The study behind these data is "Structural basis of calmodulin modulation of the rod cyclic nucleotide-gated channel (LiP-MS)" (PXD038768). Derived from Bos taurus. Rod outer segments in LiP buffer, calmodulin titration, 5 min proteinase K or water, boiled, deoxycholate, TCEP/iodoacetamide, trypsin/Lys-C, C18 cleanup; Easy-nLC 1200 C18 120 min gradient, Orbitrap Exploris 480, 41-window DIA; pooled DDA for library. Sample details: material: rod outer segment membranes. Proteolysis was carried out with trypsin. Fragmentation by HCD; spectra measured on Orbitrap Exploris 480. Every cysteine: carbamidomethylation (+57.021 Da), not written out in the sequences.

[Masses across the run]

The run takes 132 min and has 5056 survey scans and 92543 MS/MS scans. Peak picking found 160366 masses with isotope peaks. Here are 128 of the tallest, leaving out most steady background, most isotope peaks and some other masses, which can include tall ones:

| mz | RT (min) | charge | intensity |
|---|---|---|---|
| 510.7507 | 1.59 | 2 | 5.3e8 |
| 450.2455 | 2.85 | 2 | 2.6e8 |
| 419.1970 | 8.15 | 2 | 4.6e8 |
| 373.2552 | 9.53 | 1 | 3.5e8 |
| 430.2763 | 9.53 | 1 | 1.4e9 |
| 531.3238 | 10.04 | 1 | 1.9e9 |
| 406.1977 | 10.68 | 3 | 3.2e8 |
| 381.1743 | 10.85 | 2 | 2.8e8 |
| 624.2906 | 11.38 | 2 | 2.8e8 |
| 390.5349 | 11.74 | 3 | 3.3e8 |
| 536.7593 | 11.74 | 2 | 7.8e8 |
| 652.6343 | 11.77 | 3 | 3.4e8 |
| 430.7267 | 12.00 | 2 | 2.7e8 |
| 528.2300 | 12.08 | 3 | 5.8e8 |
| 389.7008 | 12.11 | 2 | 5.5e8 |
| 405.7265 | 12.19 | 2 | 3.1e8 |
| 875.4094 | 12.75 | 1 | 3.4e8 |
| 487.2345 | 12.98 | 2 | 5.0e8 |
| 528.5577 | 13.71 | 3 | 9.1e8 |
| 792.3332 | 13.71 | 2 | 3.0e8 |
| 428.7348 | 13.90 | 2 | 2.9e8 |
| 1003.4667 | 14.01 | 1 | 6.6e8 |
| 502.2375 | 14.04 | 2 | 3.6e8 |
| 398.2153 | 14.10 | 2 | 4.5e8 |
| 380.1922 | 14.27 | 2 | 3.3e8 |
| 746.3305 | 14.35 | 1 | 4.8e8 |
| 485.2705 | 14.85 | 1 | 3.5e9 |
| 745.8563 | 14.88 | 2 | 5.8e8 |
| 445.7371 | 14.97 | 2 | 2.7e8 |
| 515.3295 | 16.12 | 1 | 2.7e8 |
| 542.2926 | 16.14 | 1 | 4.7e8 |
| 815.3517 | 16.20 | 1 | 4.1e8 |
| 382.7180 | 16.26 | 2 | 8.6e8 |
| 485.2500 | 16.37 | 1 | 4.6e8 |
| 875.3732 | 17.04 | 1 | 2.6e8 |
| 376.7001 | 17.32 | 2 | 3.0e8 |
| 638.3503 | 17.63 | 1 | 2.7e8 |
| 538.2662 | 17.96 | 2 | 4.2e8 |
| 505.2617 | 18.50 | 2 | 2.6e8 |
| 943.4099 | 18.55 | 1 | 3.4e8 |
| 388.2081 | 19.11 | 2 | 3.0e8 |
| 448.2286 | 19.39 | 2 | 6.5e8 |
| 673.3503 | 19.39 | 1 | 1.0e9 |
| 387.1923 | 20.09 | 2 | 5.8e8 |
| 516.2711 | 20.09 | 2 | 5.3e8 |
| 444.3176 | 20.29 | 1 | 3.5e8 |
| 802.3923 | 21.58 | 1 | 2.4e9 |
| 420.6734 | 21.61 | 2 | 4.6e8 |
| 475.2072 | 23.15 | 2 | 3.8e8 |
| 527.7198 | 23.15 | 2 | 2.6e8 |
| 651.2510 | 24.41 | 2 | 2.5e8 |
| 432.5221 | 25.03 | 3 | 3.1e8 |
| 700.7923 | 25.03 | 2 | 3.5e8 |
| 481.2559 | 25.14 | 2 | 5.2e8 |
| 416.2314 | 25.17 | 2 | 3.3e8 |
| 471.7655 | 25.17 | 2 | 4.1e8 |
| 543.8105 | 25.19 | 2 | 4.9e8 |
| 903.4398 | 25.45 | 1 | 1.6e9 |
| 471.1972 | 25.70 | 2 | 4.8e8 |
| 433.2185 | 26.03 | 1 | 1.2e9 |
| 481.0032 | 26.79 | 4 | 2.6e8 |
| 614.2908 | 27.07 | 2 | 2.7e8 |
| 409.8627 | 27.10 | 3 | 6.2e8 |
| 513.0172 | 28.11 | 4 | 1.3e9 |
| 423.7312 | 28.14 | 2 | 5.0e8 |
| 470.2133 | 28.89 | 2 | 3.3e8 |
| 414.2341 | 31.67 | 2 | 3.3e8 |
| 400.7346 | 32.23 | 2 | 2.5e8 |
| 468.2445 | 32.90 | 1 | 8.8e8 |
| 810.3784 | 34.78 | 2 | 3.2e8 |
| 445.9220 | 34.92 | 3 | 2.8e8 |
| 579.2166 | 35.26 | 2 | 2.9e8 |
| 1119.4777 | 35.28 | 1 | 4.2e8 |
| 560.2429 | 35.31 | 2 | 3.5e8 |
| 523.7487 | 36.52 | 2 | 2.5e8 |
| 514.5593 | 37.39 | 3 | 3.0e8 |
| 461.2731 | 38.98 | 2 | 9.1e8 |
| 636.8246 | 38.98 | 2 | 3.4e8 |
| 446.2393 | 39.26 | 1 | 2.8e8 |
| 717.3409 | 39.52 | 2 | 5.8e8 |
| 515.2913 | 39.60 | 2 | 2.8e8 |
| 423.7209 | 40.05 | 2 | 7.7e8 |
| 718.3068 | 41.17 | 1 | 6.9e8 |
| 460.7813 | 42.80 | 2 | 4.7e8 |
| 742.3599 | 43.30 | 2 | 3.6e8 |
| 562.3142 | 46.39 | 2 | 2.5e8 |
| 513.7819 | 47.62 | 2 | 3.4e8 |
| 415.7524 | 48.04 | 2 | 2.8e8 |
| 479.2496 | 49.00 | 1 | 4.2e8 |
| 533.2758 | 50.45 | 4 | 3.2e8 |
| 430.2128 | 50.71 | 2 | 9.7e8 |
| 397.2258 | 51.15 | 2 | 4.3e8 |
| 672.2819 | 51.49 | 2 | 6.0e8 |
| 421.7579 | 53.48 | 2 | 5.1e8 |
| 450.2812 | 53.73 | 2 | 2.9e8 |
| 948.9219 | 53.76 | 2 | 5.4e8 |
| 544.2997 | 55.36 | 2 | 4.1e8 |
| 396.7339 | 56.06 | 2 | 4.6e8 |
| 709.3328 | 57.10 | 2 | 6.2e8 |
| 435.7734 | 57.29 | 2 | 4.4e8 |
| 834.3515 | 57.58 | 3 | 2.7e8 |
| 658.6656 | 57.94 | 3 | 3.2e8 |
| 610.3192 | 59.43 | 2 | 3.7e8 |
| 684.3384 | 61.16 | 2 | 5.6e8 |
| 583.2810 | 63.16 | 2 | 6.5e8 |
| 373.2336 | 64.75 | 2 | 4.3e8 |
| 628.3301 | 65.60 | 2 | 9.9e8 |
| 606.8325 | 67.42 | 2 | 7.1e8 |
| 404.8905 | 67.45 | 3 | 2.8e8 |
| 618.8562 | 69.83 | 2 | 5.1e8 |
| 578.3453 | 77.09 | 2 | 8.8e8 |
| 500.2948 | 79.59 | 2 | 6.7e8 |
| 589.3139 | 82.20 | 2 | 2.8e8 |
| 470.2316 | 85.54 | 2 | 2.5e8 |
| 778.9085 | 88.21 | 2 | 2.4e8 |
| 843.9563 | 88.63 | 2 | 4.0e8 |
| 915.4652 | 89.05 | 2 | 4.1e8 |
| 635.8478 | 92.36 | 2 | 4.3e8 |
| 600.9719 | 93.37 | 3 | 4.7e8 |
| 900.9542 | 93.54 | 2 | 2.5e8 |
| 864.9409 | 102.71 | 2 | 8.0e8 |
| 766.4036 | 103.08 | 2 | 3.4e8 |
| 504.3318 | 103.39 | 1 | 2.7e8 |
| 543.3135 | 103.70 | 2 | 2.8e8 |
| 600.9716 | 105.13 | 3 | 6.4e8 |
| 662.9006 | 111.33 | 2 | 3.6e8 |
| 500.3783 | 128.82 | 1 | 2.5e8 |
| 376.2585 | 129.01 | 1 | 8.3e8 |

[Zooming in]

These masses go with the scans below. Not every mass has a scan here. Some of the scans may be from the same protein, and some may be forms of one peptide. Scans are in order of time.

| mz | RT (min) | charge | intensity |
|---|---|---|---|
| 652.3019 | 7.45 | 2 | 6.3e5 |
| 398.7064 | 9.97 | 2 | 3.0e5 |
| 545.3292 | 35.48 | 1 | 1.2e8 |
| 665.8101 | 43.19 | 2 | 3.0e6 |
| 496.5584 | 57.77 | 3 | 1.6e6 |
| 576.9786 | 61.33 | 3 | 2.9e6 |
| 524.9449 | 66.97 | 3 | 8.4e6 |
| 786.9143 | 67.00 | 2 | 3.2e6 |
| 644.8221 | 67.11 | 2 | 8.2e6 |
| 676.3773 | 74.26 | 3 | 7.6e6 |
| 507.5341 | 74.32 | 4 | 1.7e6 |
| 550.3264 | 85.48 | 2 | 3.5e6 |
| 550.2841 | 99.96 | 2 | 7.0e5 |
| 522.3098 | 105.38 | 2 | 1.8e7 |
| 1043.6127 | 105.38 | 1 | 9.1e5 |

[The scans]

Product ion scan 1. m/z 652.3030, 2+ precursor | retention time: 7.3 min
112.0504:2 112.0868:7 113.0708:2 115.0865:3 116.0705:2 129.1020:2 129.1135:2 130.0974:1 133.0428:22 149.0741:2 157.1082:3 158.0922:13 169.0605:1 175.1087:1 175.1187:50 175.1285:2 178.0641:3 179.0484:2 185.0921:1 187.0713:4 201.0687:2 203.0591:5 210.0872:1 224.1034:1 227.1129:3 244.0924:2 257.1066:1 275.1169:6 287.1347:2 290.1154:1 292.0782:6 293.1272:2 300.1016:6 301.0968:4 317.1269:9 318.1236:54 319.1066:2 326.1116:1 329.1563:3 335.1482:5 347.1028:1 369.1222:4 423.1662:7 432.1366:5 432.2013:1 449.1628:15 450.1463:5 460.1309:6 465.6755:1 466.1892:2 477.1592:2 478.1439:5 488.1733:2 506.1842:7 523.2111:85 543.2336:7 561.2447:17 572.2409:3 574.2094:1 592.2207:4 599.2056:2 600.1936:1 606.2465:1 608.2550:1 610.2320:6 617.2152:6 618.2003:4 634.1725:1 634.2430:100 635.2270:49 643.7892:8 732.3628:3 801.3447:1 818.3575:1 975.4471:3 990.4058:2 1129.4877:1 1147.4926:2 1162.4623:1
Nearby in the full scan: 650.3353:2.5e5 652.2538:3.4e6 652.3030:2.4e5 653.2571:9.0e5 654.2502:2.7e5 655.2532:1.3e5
Fragment ions:
| m/z | ion |
|---|---|
| 175.12 | y1 +R |
| 732.36 | y6 |
| 975.45 | y8 +QD |
| 1147.49 | y10 +GD |
| 329.16 | b3 +RGD |
| 572.24 | b5 +QD |
| 801.34 | b7 +TQ |
| 1129.49 | b10 +AQE |
| 157.11 | y1-H2O |
| 158.09 | y1-NH3 |
| 287.13 | y2-NH3 |
| 129.11 | a1 |
| 643.79 | precursor-NH3^2 |
| 112.09 | imm(R-NH3) |
Leading candidate: RGDQDTQAQER
Reliability: weak
Protein: Ankyrin repeat domain 33B (ANKRD33B, E1BQ20), if the peptide is right

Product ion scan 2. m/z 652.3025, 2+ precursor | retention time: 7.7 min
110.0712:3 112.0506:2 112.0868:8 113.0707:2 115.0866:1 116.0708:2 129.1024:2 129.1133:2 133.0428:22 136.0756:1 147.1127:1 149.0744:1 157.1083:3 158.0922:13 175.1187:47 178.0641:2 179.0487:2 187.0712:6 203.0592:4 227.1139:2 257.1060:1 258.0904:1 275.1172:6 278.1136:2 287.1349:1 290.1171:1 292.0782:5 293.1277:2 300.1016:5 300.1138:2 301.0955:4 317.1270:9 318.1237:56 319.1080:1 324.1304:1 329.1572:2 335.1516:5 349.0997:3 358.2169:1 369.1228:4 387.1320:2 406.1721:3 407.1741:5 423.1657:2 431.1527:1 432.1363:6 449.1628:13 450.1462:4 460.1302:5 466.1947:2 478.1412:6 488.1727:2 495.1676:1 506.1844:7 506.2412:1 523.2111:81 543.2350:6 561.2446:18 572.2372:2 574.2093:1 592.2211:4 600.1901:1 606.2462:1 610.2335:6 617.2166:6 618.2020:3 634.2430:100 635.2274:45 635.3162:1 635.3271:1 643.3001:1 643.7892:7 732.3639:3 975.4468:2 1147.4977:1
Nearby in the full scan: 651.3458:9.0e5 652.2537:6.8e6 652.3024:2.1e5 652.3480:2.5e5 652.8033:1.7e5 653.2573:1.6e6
Fragment ions:
| m/z | ion |
|---|---|
| 175.12 | y1 +R |
| 732.36 | y6 |
| 975.45 | y8 +QD |
| 1147.50 | y10 +GD |
| 329.16 | b3 +RGD |
| 572.24 | b5 +QD |
| 157.11 | y1-H2O |
| 158.09 | y1-NH3 |
| 287.13 | y2-NH3 |
| 278.11 | b5-NH3^2 |
| 129.11 | a1 |
| 643.30 | precursor-H2O^2 |
| 643.79 | precursor-NH3^2 |
| 112.09 | imm(R-NH3) |
Leading candidate: RGDQDTQAQER
Reliability: very weak
Protein: Ankyrin repeat domain 33B (ANKRD33B, E1BQ20), if the peptide is right

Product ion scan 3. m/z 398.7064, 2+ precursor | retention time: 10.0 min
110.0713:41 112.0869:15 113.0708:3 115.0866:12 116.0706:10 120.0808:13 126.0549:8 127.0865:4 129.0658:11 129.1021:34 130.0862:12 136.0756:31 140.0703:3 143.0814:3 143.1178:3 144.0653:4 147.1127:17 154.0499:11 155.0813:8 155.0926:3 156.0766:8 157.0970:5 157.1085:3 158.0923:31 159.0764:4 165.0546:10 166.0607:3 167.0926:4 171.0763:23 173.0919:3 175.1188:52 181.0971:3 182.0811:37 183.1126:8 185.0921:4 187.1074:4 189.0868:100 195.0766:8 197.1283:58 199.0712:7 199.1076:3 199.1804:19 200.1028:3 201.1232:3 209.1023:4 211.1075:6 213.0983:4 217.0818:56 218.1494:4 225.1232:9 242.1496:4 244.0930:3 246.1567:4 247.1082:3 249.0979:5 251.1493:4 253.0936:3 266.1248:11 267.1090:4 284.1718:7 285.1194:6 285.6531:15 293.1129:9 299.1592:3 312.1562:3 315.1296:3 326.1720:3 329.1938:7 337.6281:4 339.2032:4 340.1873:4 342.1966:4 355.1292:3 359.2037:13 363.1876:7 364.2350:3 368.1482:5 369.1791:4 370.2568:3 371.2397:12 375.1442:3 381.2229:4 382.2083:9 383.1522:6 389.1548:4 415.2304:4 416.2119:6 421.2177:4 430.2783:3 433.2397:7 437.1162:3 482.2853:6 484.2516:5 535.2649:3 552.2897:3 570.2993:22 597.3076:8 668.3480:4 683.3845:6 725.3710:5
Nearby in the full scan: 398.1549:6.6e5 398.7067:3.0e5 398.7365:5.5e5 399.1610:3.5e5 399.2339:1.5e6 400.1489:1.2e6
Fragment ions:
| m/z | ion |
|---|---|
| 175.12 | y1 +R |
| 246.16 | y2 +A |
| 482.29 | y4 +VH |
| 597.31 | y5 +D |
| 299.16 | y5^2 |
| 668.35 | y6 +A |
| 725.37 | y7 +G |
| 363.19 | y7^2 |
| 129.07 | b2 +AG |
| 200.10 | b3 +A |
| 315.13 | b4 +D |
| 157.11 | y1-H2O |
| 158.09 | y1-NH3 |
| 110.07 | imm(H) |
| 112.09 | imm(R-NH3) |
Leading candidate: AGADVHAR
Reliability: very strong
Protein: Ankyrin repeat domain 33B (ANKRD33B, E1BQ20)

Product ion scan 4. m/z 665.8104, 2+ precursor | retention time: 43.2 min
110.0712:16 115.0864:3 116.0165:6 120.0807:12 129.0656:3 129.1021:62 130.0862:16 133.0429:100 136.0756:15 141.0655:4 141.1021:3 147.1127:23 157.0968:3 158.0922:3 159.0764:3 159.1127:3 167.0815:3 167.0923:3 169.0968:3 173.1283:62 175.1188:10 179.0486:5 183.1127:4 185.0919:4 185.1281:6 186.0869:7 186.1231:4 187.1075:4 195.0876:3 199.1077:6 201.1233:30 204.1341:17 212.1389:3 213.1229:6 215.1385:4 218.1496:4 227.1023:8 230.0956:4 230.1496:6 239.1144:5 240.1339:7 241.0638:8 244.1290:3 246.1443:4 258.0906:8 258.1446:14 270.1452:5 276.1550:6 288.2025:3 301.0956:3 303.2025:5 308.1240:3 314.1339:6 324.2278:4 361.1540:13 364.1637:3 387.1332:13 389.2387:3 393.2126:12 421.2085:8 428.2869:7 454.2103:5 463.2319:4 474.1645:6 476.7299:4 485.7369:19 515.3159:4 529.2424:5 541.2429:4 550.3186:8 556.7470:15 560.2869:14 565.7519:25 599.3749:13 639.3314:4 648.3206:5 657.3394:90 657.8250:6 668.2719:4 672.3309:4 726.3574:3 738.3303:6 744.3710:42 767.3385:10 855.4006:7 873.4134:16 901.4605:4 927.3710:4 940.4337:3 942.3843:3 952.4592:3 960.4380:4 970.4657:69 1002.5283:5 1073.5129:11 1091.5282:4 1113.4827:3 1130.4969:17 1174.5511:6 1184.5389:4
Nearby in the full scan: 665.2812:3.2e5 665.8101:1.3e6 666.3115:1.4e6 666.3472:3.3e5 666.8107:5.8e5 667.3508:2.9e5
Fragment ions:
| m/z | ion |
|---|---|
| 147.11 | y1 +K |
| 204.13 | y2 +G |
| 303.20 | y3 +V |
| 463.23 | y4 +C |
| 560.29 | y5 +P |
| 657.34 | y6 +P |
| 744.37 | y7 +S |
| 873.41 | y8 +E |
| 970.47 | y9 +P |
| 485.74 | y9^2 |
| 1130.50 | y10 +C |
| 565.75 | y10^2 |
| 201.12 | b2 +TV |
| 361.15 | b3 +C |
| 129.10 | y1-H2O |
| 130.09 | y1-NH3 |
| 186.12 | y2-H2O |
| 187.11 | y2-NH3 |
| 726.36 | y7-H2O |
| 855.40 | y8-H2O |
| 952.46 | y9-H2O |
| 476.73 | y9-H2O^2 |
| 556.75 | y10-H2O^2 |
| 183.11 | b2-H2O |
| 173.13 | a2 |
| 157.10 | internal VG |
| 167.08 | internal SP-H2O |
| 185.09 | internal SP |
| 199.11 | internal PE-CO |
| 227.10 | internal PE |
| 230.10 | internal CP-CO |
| 258.09 | internal CP |
| 314.13 | internal PES |
| 387.13 | internal CPE |
| 454.21 | internal PPCV |
| 474.16 | internal CPES |
| 668.27 | internal PESPPC |
| 133.04 | imm(C(cam)) |
Leading candidate: TVCPESPPCVGK
Reliability: very strong
Protein: Ankyrin repeat domain 33B (ANKRD33B, E1BQ20)

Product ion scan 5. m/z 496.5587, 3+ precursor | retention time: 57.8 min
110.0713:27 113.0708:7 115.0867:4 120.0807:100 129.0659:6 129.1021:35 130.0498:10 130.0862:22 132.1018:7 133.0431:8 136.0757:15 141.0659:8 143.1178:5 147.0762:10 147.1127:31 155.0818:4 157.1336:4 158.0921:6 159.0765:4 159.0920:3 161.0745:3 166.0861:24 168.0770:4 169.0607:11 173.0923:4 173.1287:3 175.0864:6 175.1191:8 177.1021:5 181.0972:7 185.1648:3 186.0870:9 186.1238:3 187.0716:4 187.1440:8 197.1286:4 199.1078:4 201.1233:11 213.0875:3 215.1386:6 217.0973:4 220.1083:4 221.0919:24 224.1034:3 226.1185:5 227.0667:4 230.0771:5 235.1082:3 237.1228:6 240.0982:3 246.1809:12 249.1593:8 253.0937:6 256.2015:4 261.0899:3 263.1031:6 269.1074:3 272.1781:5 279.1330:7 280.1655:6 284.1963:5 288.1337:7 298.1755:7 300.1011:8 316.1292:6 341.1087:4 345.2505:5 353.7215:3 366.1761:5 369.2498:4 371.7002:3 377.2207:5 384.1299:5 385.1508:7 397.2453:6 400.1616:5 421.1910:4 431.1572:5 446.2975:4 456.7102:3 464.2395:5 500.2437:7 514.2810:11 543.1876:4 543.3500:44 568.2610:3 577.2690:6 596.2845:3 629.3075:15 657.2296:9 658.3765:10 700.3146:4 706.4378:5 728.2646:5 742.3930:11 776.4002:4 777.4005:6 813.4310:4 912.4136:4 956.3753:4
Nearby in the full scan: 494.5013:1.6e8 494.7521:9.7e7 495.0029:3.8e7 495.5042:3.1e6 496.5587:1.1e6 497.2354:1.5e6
Fragment ions:
| m/z | ion |
|---|---|
| 147.11 | y1 +K |
| 246.18 | y2 +V |
| 377.22 | y3 +M |
| 514.28 | y4 +H |
| 629.31 | y5 +D |
| 742.39 | y6 +L |
| 371.70 | y6^2 |
| 813.43 | y7 +A |
| 464.24 | y9^2 +GG |
| 186.09 | b2 +QG |
| 129.10 | y1-H2O |
| 130.09 | y1-NH3 |
| 577.27 | y11-H2O^2 |
| 168.08 | b2-H2O |
| 169.06 | b2-NH3 |
| 300.10 | b3-NH3 |
| 543.19 | b5-H2O |
| 657.23 | b7-H2O |
| 728.26 | b8-H2O |
| 956.38 | b10-H2O |
| 158.09 | a2 |
| 230.08 | internal DGG |
| 366.18 | internal LDH |
| 110.07 | imm(H) |
Leading candidate: QGMEDGGALDHMVK
Reliability: very strong
Protein: Ankyrin repeat domain 33B (ANKRD33B, E1BQ20)

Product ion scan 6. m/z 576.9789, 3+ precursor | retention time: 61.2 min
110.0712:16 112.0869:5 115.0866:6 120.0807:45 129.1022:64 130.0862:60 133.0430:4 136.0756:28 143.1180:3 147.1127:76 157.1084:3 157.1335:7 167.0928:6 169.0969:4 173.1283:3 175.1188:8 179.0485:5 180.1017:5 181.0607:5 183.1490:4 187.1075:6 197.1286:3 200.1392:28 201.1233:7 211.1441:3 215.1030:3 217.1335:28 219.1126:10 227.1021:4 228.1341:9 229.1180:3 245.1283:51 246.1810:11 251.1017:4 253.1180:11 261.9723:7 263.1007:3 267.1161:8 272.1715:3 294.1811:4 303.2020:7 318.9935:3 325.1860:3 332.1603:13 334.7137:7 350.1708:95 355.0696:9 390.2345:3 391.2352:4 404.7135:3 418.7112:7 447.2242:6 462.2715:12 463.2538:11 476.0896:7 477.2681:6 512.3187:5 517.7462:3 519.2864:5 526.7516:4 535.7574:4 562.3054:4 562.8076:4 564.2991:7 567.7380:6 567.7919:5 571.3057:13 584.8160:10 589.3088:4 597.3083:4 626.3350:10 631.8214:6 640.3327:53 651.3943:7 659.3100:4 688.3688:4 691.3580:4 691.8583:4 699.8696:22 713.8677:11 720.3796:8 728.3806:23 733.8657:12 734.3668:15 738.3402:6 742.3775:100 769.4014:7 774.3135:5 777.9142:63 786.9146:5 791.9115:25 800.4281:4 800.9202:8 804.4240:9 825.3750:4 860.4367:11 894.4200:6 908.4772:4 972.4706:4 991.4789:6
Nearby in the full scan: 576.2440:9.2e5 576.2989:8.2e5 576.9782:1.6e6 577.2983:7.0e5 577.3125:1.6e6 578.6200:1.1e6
Fragment ions:
| m/z | ion |
|---|---|
| 147.11 | y1 +K |
| 246.18 | y2 +V |
| 303.20 | y3 +G |
| 804.42 | y7 |
| 786.91 | y13^2 |
| 512.32 | b4 |
| 334.71 | b5^2 +R |
| 463.25 | b7^2 +PC |
| 640.33 | b10^2 +PEQ |
| 713.87 | b11^2 +F |
| 742.38 | b12^2 +G |
| 791.91 | b13^2 +V |
| 129.10 | y1-H2O |
| 130.09 | y1-NH3 |
| 777.91 | y13-H2O^2 |
| 651.39 | b5-NH3 |
| 908.48 | b7-NH3 |
| 567.79 | b9-NH3^2 |
| 631.82 | b10-NH3^2 |
| 733.87 | b12-NH3^2 |
| 571.31 | precursor-NH3^3 |
| 227.10 | internal PE |
| 112.09 | imm(R-NH3) |
| 120.08 | imm(F) |
| 133.04 | imm(C(cam)) |
| 734.37 | b12-NH3^2 iso1 |
Leading candidate: RLLERPCPEQFGVK
Reliability: very strong
Protein: Ankyrin repeat domain 33B (ANKRD33B, E1BQ20)

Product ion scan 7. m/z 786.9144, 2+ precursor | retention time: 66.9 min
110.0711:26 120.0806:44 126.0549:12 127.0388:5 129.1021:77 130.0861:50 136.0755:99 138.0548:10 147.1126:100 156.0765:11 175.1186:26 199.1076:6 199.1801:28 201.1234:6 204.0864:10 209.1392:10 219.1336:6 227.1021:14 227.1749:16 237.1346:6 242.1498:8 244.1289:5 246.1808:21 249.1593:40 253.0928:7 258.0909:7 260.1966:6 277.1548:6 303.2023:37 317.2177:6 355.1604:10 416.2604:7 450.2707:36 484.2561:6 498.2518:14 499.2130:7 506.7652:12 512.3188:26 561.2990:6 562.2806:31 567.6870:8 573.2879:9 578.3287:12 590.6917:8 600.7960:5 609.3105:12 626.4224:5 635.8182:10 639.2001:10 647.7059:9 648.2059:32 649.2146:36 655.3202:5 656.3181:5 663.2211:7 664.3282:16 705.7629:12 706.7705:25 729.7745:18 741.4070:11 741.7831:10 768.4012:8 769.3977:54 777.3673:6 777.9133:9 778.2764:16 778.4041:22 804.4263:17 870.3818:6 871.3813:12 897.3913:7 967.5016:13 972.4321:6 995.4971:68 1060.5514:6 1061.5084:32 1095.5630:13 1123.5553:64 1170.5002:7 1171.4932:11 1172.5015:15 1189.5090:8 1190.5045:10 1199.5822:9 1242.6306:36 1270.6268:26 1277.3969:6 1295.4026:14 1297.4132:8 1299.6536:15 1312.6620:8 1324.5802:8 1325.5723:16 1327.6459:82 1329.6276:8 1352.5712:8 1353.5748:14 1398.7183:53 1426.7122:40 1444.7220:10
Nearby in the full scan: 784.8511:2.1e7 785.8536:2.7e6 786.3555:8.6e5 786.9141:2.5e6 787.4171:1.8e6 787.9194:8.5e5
Compared with scan 6, this peptide measures about 156.10 Da lighter. Shared peaks include scan 6's y1, y2, y3 and y7. Moved by the same mass, divided by the ion's charge: that scan's b10^2 to 562.28 (b9^2 here), b11^2 to 635.82 (b10^2 here), b12^2 to 664.33 (b11^2 here).
Fragment ions:
| m/z | ion |
|---|---|
| 147.11 | y1 +K |
| 246.18 | y2 +V |
| 303.20 | y3 +G |
| 450.27 | y4 +F |
| 578.33 | y5 +Q |
| 804.43 | y7 +PE |
| 1061.51 | y9 +PC |
| 609.31 | y10^2 +R |
| 227.17 | b2 +LL |
| 512.32 | b4 +ER |
| 769.40 | b6 +PC |
| 995.50 | b8 +PE |
| 498.25 | b8^2 |
| 1123.56 | b9 +Q |
| 562.28 | b9^2 |
| 1270.63 | b10 +F |
| 635.82 | b10^2 |
| 1327.65 | b11 +G |
| 664.33 | b11^2 |
| 1426.71 | b12 +V |
| 129.10 | y1-H2O |
| 130.09 | y1-NH3 |
| 561.30 | y5-NH3 |
| 600.80 | y10-NH3^2 |
| 1329.63 | y11-NH3 |
| 655.32 | b11-H2O^2 |
| 199.18 | a2 |
| 741.41 | a6 |
| 967.50 | a8 |
| 1095.56 | a9 |
| 1242.63 | a10 |
| 1299.65 | a11 |
| 1398.72 | a12 |
| 777.91 | precursor-H2O^2 |
| 778.40 | precursor-NH3^2 |
| 199.11 | internal PE-CO |
| 227.10 | internal PE |
| 258.09 | internal PC |
| 355.16 | internal PEQ |
| 120.08 | imm(F) |
Leading candidate: LLERPCPEQFGVK
Reliability: very strong
Protein: Ankyrin repeat domain 33B (ANKRD33B, E1BQ20)

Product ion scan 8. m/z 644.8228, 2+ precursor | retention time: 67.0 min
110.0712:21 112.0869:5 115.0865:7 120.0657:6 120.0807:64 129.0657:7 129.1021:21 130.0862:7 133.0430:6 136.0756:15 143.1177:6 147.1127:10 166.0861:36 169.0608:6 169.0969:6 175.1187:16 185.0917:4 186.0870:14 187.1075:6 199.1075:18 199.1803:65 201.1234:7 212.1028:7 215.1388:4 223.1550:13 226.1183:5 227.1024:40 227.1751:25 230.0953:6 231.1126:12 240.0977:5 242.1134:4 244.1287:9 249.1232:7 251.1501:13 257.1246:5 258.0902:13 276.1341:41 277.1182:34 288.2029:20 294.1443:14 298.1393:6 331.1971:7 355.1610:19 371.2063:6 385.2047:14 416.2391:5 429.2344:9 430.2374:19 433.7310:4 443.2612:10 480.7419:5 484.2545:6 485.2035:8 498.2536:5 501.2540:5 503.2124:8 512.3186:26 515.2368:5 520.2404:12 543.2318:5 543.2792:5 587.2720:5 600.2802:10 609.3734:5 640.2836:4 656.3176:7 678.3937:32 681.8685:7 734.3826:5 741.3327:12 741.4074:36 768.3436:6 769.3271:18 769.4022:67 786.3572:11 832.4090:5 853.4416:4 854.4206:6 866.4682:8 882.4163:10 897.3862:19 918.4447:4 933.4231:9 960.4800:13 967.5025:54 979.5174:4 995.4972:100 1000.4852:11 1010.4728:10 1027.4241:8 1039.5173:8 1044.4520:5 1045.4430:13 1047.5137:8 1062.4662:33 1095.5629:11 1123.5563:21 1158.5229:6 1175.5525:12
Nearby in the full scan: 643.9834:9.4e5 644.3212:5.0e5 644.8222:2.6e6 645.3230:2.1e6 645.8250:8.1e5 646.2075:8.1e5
Compared with scan 7, the neutral mass is about 284.18 Da lighter. Recurring here: that scan's b2, b4, b6, b8, b8^2 and b9. Moved by the same mass: that scan's y4 to 166.09 (y1 here), y5 to 294.14 (y2 here), y7 to 520.24 (y4 here).
Fragment ions:
| m/z | ion |
|---|---|
| 166.09 | y1 +F |
| 294.14 | y2 +Q |
| 520.24 | y4 +PE |
| 933.42 | y7 +RPC |
| 1062.47 | y8 +E |
| 1175.55 | y9 +L |
| 227.18 | b2 +LL |
| 512.32 | b4 +ER |
| 609.37 | b5 +P |
| 769.40 | b6 +C |
| 385.20 | b6^2 |
| 433.73 | b7^2 +P |
| 995.50 | b8 +E |
| 498.25 | b8^2 |
| 1123.56 | b9 +Q |
| 276.13 | y2-H2O |
| 277.12 | y2-NH3 |
| 503.21 | y4-NH3 |
| 1044.45 | y8-H2O |
| 1045.44 | y8-NH3 |
| 1158.52 | y9-NH3 |
| 199.18 | a2 |
| 741.41 | a6 |
| 967.50 | a8 |
| 1095.56 | a9 |
| 199.11 | internal PE-CO |
| 227.10 | internal PE |
| 230.10 | internal PC-CO |
| 258.09 | internal PC |
| 355.16 | internal PEQ |
| 543.23 | internal ERPC |
| 112.09 | imm(R-NH3) |
| 120.08 | imm(F) |
| 133.04 | imm(C(cam)) |
Leading candidate: LLERPCPEQF
Reliability: very strong
Protein: Ankyrin repeat domain 33B (ANKRD33B, E1BQ20)

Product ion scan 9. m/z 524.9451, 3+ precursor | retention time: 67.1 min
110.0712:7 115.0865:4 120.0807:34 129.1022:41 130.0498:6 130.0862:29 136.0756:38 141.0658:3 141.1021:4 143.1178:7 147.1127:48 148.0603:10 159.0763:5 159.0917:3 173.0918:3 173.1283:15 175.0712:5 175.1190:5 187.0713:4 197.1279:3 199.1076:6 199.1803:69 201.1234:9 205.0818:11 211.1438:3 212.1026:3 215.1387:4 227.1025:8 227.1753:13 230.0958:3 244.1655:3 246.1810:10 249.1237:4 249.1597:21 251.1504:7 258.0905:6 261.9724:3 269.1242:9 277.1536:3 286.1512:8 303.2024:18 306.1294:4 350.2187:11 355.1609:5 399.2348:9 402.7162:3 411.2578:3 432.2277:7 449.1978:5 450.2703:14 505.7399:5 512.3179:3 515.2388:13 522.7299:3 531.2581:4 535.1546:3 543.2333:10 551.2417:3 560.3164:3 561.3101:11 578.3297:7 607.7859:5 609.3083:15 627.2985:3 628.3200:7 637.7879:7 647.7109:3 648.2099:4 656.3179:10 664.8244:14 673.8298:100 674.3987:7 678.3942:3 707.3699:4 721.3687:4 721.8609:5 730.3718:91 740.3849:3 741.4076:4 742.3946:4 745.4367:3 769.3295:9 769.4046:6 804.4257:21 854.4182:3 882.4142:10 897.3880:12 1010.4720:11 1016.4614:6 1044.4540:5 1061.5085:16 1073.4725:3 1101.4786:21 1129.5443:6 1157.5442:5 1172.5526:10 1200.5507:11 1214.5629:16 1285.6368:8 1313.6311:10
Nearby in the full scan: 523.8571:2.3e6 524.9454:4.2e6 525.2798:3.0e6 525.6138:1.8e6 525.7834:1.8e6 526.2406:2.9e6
Same neutral mass as scan 7, at another charge and at about the same time. Shared peaks include scan 7's y1, y2, y3, y4, y5, y7, y9 and y10^2.
Fragment ions:
| m/z | ion |
|---|---|
| 147.11 | y1 +K |
| 246.18 | y2 +V |
| 303.20 | y3 +G |
| 450.27 | y4 +F |
| 578.33 | y5 +Q |
| 707.37 | y6 +E |
| 804.43 | y7 +P |
| 402.72 | y7^2 |
| 1061.51 | y9 +PC |
| 531.26 | y9^2 |
| 609.31 | y10^2 +R |
| 673.83 | y11^2 +E |
| 730.37 | y12^2 +L |
| 227.18 | b2 +LL |
| 512.32 | b4 +ER |
| 769.40 | b6 +PC |
| 129.10 | y1-H2O |
| 130.09 | y1-NH3 |
| 664.82 | y11-H2O^2 |
| 721.37 | y12-H2O^2 |
| 721.86 | y12-NH3^2 |
| 627.30 | b10-NH3^2 |
| 199.18 | a2 |
| 741.41 | a6 |
| 199.11 | internal PE-CO |
| 227.10 | internal PE |
| 230.10 | internal PC-CO |
| 258.09 | internal PC |
| 286.15 | internal ER |
| 355.16 | internal PEQ |
| 399.23 | internal LER |
| 543.23 | internal ERPC |
| 120.08 | imm(F) |
Leading candidate: LLERPCPEQFGVK
Reliability: very strong
Protein: Ankyrin repeat domain 33B (ANKRD33B, E1BQ20)

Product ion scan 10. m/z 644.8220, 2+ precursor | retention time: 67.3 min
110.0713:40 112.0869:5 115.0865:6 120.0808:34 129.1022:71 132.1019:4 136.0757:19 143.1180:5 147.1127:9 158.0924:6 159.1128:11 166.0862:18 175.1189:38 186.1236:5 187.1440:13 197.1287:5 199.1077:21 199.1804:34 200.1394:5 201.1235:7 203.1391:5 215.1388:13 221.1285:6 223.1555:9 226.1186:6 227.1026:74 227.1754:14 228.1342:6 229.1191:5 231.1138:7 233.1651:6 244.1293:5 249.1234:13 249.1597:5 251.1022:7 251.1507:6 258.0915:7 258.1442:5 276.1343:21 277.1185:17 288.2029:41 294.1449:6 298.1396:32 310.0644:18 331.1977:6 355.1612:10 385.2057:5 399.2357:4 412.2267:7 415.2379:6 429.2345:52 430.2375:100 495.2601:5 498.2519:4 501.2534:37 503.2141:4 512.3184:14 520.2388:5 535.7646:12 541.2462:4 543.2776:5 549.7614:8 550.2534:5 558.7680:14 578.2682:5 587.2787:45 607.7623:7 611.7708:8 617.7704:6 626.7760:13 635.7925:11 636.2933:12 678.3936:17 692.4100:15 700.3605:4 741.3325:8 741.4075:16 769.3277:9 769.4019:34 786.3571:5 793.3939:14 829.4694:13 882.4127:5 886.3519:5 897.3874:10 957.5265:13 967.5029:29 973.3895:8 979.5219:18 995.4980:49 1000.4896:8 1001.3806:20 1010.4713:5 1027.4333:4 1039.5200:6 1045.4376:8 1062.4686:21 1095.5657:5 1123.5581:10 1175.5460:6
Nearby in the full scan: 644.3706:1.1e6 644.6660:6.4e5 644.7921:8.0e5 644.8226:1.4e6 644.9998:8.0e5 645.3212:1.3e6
The same precursor as scan 8 and at about the same time. Shared peaks include scan 8's b8, b8^2, b9, y1, y2, y4, y8 and y9.
Fragment ions:
| m/z | ion |
|---|---|
| 166.09 | y1 +F |
| 294.14 | y2 +Q |
| 520.24 | y4 +PE |
| 1062.47 | y8 |
| 1175.55 | y9 +L |
| 227.18 | b2 +LL |
| 512.32 | b4 +ER |
| 769.40 | b6 +PC |
| 385.21 | b6^2 |
| 995.50 | b8 +PE |
| 498.25 | b8^2 |
| 1123.56 | b9 +Q |
| 276.13 | y2-H2O |
| 277.12 | y2-NH3 |
| 503.21 | y4-NH3 |
| 1045.44 | y8-NH3 |
| 199.18 | a2 |
| 741.41 | a6 |
| 967.50 | a8 |
| 1095.57 | a9 |
| 112.09 | imm(R-NH3) |
| 120.08 | imm(F) |
Leading candidate: LLERPCPEQF
Reliability: very strong
Protein: Ankyrin repeat domain 33B (ANKRD33B, E1BQ20)

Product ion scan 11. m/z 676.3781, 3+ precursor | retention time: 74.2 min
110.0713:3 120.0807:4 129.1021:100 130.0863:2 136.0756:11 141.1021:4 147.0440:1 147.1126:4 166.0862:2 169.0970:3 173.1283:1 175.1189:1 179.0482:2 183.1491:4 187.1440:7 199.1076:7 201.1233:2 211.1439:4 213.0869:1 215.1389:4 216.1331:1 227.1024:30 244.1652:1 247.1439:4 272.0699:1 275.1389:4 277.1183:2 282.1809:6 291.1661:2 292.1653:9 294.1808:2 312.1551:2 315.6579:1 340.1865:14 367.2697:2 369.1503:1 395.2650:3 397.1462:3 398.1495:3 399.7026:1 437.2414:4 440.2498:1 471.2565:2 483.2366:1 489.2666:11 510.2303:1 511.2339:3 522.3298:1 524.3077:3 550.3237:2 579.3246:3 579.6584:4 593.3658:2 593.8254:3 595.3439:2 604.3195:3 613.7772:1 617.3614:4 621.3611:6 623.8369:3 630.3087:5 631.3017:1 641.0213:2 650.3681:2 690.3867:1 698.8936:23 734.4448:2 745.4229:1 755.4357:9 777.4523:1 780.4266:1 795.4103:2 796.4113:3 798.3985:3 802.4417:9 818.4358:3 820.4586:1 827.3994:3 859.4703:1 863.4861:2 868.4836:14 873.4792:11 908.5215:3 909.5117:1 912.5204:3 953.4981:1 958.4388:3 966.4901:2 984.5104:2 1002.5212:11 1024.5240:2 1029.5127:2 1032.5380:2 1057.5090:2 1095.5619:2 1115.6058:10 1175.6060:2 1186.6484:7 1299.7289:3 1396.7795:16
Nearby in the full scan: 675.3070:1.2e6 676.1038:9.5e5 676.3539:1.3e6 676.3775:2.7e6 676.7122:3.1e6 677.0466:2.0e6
Fragment ions:
| m/z | ion |
|---|---|
| 147.11 | y1 +K |
| 291.17 | y3 +GS |
| 489.27 | y5 +PT |
| 617.36 | y6 +K |
| 745.42 | y7 +Q |
| 802.44 | y8 +G |
| 873.48 | y9 +A |
| 437.24 | y9^2 |
| 1002.52 | y10 +E |
| 1115.61 | y11 +L |
| 1186.65 | y12 +A |
| 593.83 | y12^2 |
| 1299.73 | y13 +L |
| 650.37 | y13^2 |
| 1396.78 | y14 +P |
| 698.89 | y14^2 |
| 755.44 | y15^2 +L |
| 868.48 | y17^2 +PE |
| 579.32 | y17^3 |
| 292.17 | b2 +YK |
| 912.52 | b8 |
| 129.10 | y1-H2O |
| 130.09 | y1-NH3 |
| 216.13 | y2-H2O |
| 471.26 | y5-H2O |
| 984.51 | y10-H2O |
| 690.39 | y14-NH3^2 |
| 859.47 | y17-H2O^2 |
| 275.14 | b2-NH3 |
| 282.18 | internal PLA |
| 340.19 | internal PEL |
| 395.27 | internal LPLA |
| 524.31 | internal PLALE |
| 550.32 | internal PELPL |
| 595.34 | internal PLALEA |
| 621.36 | internal PELPLA |
| 136.08 | imm(Y) |
| 579.66 | y17^3 iso1 |
Leading candidate: YKPELPLALEAGQKPTGSK
Reliability: very strong
Protein: Ankyrin repeat domain 33B (ANKRD33B, E1BQ20)

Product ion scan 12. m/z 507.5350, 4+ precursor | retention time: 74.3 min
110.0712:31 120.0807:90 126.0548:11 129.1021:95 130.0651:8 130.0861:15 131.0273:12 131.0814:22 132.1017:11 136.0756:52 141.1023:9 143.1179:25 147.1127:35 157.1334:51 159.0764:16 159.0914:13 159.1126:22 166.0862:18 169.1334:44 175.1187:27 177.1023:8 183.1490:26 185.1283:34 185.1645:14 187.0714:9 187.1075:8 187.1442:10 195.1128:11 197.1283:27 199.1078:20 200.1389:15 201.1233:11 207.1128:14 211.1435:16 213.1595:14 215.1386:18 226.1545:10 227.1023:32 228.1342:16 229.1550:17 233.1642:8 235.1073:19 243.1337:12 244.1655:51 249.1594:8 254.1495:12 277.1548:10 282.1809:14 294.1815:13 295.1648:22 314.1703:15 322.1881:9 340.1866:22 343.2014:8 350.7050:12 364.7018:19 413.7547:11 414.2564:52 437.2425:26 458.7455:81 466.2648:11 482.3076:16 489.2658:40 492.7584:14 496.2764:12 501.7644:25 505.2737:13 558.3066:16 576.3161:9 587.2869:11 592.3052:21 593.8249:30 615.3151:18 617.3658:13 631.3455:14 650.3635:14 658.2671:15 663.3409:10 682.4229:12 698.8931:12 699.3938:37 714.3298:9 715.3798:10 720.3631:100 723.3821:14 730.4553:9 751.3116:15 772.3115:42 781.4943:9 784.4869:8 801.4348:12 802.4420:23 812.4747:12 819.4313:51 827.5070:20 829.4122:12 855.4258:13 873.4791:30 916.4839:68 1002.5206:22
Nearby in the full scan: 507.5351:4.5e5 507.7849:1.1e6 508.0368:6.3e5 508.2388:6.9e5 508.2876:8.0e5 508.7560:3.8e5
Same neutral mass as scan 11, in a different charge state and at about the same time. Recurring here: scan 11's y6, y8, y9, y9^2, y10, y12^2, y13^2 and y14^2.
Fragment ions:
| m/z | ion |
|---|---|
| 147.11 | y1 +K |
| 489.27 | y5 |
| 617.37 | y6 +K |
| 802.44 | y8 +GQ |
| 873.48 | y9 +A |
| 437.24 | y9^2 |
| 1002.52 | y10 +E |
| 501.76 | y10^2 |
| 558.31 | y11^2 +L |
| 593.82 | y12^2 +A |
| 650.36 | y13^2 +L |
| 698.89 | y14^2 +P |
| 466.26 | y14^3 |
| 195.11 | b3^2 +YKP |
| 631.35 | b5 +EL |
| 364.70 | b6^2 +P |
| 129.10 | y1-H2O |
| 130.09 | y1-NH3 |
| 492.76 | y10-H2O^2 |
| 136.08 | imm(Y) |
Leading candidate: YKPELPLALEAGQKPTGSK
Reliability: very strong
Protein: Ankyrin repeat domain 33B (ANKRD33B, E1BQ20)

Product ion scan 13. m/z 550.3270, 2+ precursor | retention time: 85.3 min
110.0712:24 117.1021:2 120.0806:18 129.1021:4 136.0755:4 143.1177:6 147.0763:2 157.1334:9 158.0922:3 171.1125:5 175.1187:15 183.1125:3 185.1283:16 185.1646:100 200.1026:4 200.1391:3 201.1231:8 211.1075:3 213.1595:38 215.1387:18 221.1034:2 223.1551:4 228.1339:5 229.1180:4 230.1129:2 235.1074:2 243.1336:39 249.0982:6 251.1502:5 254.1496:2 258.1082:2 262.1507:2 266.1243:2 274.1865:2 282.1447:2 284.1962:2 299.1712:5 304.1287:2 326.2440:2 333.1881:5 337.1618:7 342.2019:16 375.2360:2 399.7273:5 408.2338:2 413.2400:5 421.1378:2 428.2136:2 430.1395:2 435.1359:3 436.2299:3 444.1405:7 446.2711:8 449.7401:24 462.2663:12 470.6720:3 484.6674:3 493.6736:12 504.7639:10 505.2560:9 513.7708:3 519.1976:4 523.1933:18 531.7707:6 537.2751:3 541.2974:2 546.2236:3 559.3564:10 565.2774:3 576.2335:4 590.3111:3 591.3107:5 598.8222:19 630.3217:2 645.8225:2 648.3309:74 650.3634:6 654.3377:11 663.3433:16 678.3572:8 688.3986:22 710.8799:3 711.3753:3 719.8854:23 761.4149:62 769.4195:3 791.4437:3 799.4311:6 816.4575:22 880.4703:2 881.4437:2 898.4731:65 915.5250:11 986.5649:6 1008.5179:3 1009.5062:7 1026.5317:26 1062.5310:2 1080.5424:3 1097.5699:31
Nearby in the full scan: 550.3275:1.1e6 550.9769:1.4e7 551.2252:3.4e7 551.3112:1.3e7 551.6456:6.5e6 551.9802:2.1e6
Fragment ions:
| m/z | ion |
|---|---|
| 175.12 | y1 +R |
| 262.15 | y2 +S |
| 333.19 | y3 +A |
| 446.27 | y4 +L |
| 559.36 | y5 +I |
| 688.40 | y6 +E |
| 816.46 | y7 +Q |
| 915.53 | y8 +V |
| 986.56 | y9 +A |
| 185.13 | b2 +LA |
| 284.20 | b3 +V |
| 541.30 | b5 +QE |
| 158.09 | y1-NH3 |
| 799.43 | y7-NH3 |
| 399.73 | y7-H2O^2 |
| 157.13 | a2 |
Leading candidate: LAVQEILASR
Reliability: strong
Protein: Ankyrin repeat domain 33B (ANKRD33B, E1BQ20)
Probable second peptide in the scan: LVLEVAQHLGESTVR/3 at m/z 550.98, with b2 213.16, y2 274.19, b3 326.24, y3 375.24, y4 462.27, y5 591.31, y6 648.33, y7 761.41, y8 898.47, y9 1026.53, y10 1097.57

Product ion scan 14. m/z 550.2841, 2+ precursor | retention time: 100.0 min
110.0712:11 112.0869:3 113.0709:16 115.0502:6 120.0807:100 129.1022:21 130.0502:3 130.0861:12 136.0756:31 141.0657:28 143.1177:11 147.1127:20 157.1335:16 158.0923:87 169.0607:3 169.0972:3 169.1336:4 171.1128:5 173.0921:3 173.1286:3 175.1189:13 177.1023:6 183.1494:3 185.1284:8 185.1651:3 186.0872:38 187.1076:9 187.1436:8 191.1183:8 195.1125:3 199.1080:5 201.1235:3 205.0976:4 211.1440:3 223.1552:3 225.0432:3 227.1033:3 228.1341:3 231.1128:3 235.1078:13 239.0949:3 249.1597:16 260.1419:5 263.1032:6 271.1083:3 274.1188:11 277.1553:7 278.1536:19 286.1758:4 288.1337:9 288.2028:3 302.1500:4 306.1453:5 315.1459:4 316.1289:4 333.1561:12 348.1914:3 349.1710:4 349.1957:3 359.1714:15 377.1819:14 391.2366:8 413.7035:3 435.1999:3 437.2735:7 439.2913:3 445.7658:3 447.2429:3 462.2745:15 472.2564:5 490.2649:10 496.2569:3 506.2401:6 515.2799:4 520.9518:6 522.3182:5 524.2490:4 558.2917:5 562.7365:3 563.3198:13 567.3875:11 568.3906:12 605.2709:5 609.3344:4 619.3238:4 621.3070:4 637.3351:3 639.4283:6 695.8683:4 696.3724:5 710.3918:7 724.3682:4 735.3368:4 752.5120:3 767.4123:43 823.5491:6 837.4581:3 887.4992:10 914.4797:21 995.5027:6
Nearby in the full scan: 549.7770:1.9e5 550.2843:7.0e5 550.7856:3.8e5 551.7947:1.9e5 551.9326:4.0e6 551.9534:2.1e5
Fragment ions:
| m/z | ion |
|---|---|
| 147.11 | y1 +K |
| 278.15 | y2 +M |
| 391.24 | y3 +L |
| 462.27 | y4 +A |
| 563.32 | y5 +T |
| 710.39 | y6 +F |
| 767.41 | y7 +G |
| 914.48 | y8 +F |
| 186.09 | b2 +NA |
| 333.16 | b3 +F |
| 129.10 | y1-H2O |
| 130.09 | y1-NH3 |
| 260.14 | y2-H2O |
| 169.06 | b2-NH3 |
| 315.15 | b3-H2O |
| 316.13 | b3-NH3 |
| 158.09 | a2 |
| 157.13 | internal AL-CO |
| 173.09 | internal TA |
| 177.10 | internal FG-CO |
| 185.13 | internal AL |
| 205.10 | internal FG |
| 286.18 | internal TAL |
| 288.13 | internal GFT-H2O |
| 306.15 | internal GFT |
| 377.18 | internal GFTA |
| 120.08 | imm(F) |
Leading candidate: NAFGFTALMK
Reliability: very strong
Protein: Ankyrin repeat domain 33B (ANKRD33B, E1BQ20)

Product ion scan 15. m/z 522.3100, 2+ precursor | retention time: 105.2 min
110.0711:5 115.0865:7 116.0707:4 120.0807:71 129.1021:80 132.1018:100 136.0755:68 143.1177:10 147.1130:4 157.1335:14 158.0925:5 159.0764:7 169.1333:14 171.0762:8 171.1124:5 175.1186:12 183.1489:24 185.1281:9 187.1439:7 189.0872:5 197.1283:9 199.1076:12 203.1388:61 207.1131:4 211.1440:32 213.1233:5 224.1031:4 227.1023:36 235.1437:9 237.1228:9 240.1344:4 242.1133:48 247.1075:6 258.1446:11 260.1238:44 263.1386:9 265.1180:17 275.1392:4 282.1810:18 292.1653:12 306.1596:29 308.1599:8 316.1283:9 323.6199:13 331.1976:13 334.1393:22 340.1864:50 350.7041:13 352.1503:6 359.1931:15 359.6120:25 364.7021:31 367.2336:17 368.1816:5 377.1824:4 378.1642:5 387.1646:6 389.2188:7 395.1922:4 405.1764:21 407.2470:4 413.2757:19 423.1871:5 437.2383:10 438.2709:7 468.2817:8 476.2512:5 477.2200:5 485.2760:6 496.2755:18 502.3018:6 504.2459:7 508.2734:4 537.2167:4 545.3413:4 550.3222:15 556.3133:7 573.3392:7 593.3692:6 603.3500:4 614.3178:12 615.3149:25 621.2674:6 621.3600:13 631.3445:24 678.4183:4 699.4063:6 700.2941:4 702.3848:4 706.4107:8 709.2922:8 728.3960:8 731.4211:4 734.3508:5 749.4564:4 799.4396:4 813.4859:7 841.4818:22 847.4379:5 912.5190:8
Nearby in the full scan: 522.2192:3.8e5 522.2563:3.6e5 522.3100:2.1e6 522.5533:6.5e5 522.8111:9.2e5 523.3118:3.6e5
Against scan 11, the neutral mass is about 983.51 Da lighter. Recurring here: scan 11's b2 and b8. Moved by the same mass: scan 11's y11 to 132.10 (y1 here), y12 to 203.14 (y2 here), y14 to 413.28 (y4 here).
Fragment ions:
| m/z | ion |
|---|---|
| 132.10 | y1 +L |
| 203.14 | y2 +A |
| 413.28 | y4 +PL |
| 292.17 | b2 +YK |
| 389.22 | b3 +P |
| 631.34 | b5 +EL |
| 728.40 | b6 +P |
| 364.70 | b6^2 |
| 841.48 | b7 +L |
| 912.52 | b8 +A |
| 185.13 | y2-H2O |
| 275.14 | b2-NH3 |
| 614.32 | b5-NH3 |
| 603.35 | a5 |
| 813.49 | a7 |
| 282.18 | internal PLA |
| 340.19 | internal PEL |
| 437.24 | internal PELP |
| 468.28 | internal KPEL |
| 550.32 | internal PELPL |
| 621.36 | internal PELPLA |
| 136.08 | imm(Y) |
Leading candidate: YKPELPLAL
Reliability: strong
Protein: Ankyrin repeat domain 33B (ANKRD33B, E1BQ20)

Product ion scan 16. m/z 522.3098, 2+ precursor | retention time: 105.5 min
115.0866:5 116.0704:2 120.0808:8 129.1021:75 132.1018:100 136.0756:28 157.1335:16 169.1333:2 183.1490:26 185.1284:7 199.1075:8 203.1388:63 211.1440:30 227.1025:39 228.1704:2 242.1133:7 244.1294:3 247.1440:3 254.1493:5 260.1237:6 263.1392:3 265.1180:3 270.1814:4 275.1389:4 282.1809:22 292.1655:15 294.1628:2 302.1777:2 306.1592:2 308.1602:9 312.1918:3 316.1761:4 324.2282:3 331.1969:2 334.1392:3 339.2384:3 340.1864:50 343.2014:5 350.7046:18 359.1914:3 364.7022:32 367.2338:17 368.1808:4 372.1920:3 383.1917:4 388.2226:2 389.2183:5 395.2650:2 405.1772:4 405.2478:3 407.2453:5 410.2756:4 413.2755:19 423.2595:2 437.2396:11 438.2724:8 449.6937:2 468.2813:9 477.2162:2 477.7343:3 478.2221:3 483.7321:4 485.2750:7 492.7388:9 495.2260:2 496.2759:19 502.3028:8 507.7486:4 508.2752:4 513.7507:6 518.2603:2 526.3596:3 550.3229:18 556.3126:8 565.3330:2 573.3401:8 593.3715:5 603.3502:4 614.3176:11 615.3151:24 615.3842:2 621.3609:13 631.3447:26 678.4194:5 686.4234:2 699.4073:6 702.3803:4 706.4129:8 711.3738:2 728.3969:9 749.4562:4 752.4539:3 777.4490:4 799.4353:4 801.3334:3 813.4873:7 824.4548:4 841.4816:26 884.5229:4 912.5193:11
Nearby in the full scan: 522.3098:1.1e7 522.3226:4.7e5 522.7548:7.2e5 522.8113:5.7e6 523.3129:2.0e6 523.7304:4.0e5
Same precursor as scan 15 and at about the same time. Recurring here: that scan's b5, b6, b6^2, b7, b8, y1, y2 and y4.
Fragment ions:
| m/z | ion |
|---|---|
| 132.10 | y1 +L |
| 203.14 | y2 +A |
| 413.28 | y4 +PL |
| 526.36 | y5 +L |
| 752.45 | y7 +PE |
| 292.17 | b2 +YK |
| 389.22 | b3 +P |
| 518.26 | b4 +E |
| 631.34 | b5 +L |
| 316.18 | b5^2 |
| 728.40 | b6 +P |
| 364.70 | b6^2 |
| 841.48 | b7 +L |
| 912.52 | b8 +A |
| 185.13 | y2-H2O |
| 395.27 | y4-H2O |
| 275.14 | b2-NH3 |
| 372.19 | b3-NH3 |
| 614.32 | b5-NH3 |
| 711.37 | b6-NH3 |
| 824.45 | b7-NH3 |
| 603.35 | a5 |
| 813.49 | a7 |
| 884.52 | a8 |
| 282.18 | internal PLA |
| 324.23 | internal LPL |
| 340.19 | internal PEL |
| 437.24 | internal PELP |
| 468.28 | internal KPEL |
| 550.32 | internal PELPL |
| 621.36 | internal PELPLA |
| 136.08 | imm(Y) |
Leading candidate: YKPELPLAL
Reliability: very strong
Protein: Ankyrin repeat domain 33B (ANKRD33B, E1BQ20)

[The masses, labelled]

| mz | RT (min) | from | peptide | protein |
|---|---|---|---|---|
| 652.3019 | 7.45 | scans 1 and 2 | RGDQDTQAQER (only a guess) | ANKRD33B, if the peptide is right |
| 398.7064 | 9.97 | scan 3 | AGADVHAR | ANKRD33B |
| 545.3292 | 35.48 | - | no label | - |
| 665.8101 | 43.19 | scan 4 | TVCPESPPCVGK | ANKRD33B |
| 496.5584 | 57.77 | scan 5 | QGMEDGGALDHMVK | ANKRD33B |
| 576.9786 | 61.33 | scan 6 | RLLERPCPEQFGVK | ANKRD33B |
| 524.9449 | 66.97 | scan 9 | LLERPCPEQFGVK | ANKRD33B |
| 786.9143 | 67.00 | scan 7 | LLERPCPEQFGVK | ANKRD33B |
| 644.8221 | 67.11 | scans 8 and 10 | LLERPCPEQF | ANKRD33B |
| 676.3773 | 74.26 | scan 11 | YKPELPLALEAGQKPTGSK | ANKRD33B |
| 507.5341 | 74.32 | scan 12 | YKPELPLALEAGQKPTGSK | ANKRD33B |
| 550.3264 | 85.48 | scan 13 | LAVQEILASR | ANKRD33B |
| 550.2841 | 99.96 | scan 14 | NAFGFTALMK | ANKRD33B |
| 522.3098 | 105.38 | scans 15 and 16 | YKPELPLAL | ANKRD33B |
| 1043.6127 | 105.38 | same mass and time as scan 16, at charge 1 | YKPELPLAL | ANKRD33B |

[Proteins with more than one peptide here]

- Scans 3, 4, 5, 6, 7, 8, 9, 10, 11, 12, 13, 14, 15 and 16: 10 peptides of Ankyrin repeat domain 33B (ANKRD33B, E1BQ20). These scans cover residues 187-196, 212-219, 245-277, 297-310, 326-337 and 340-349 of its 488 residues. Scans 1 and 2 may belong here too.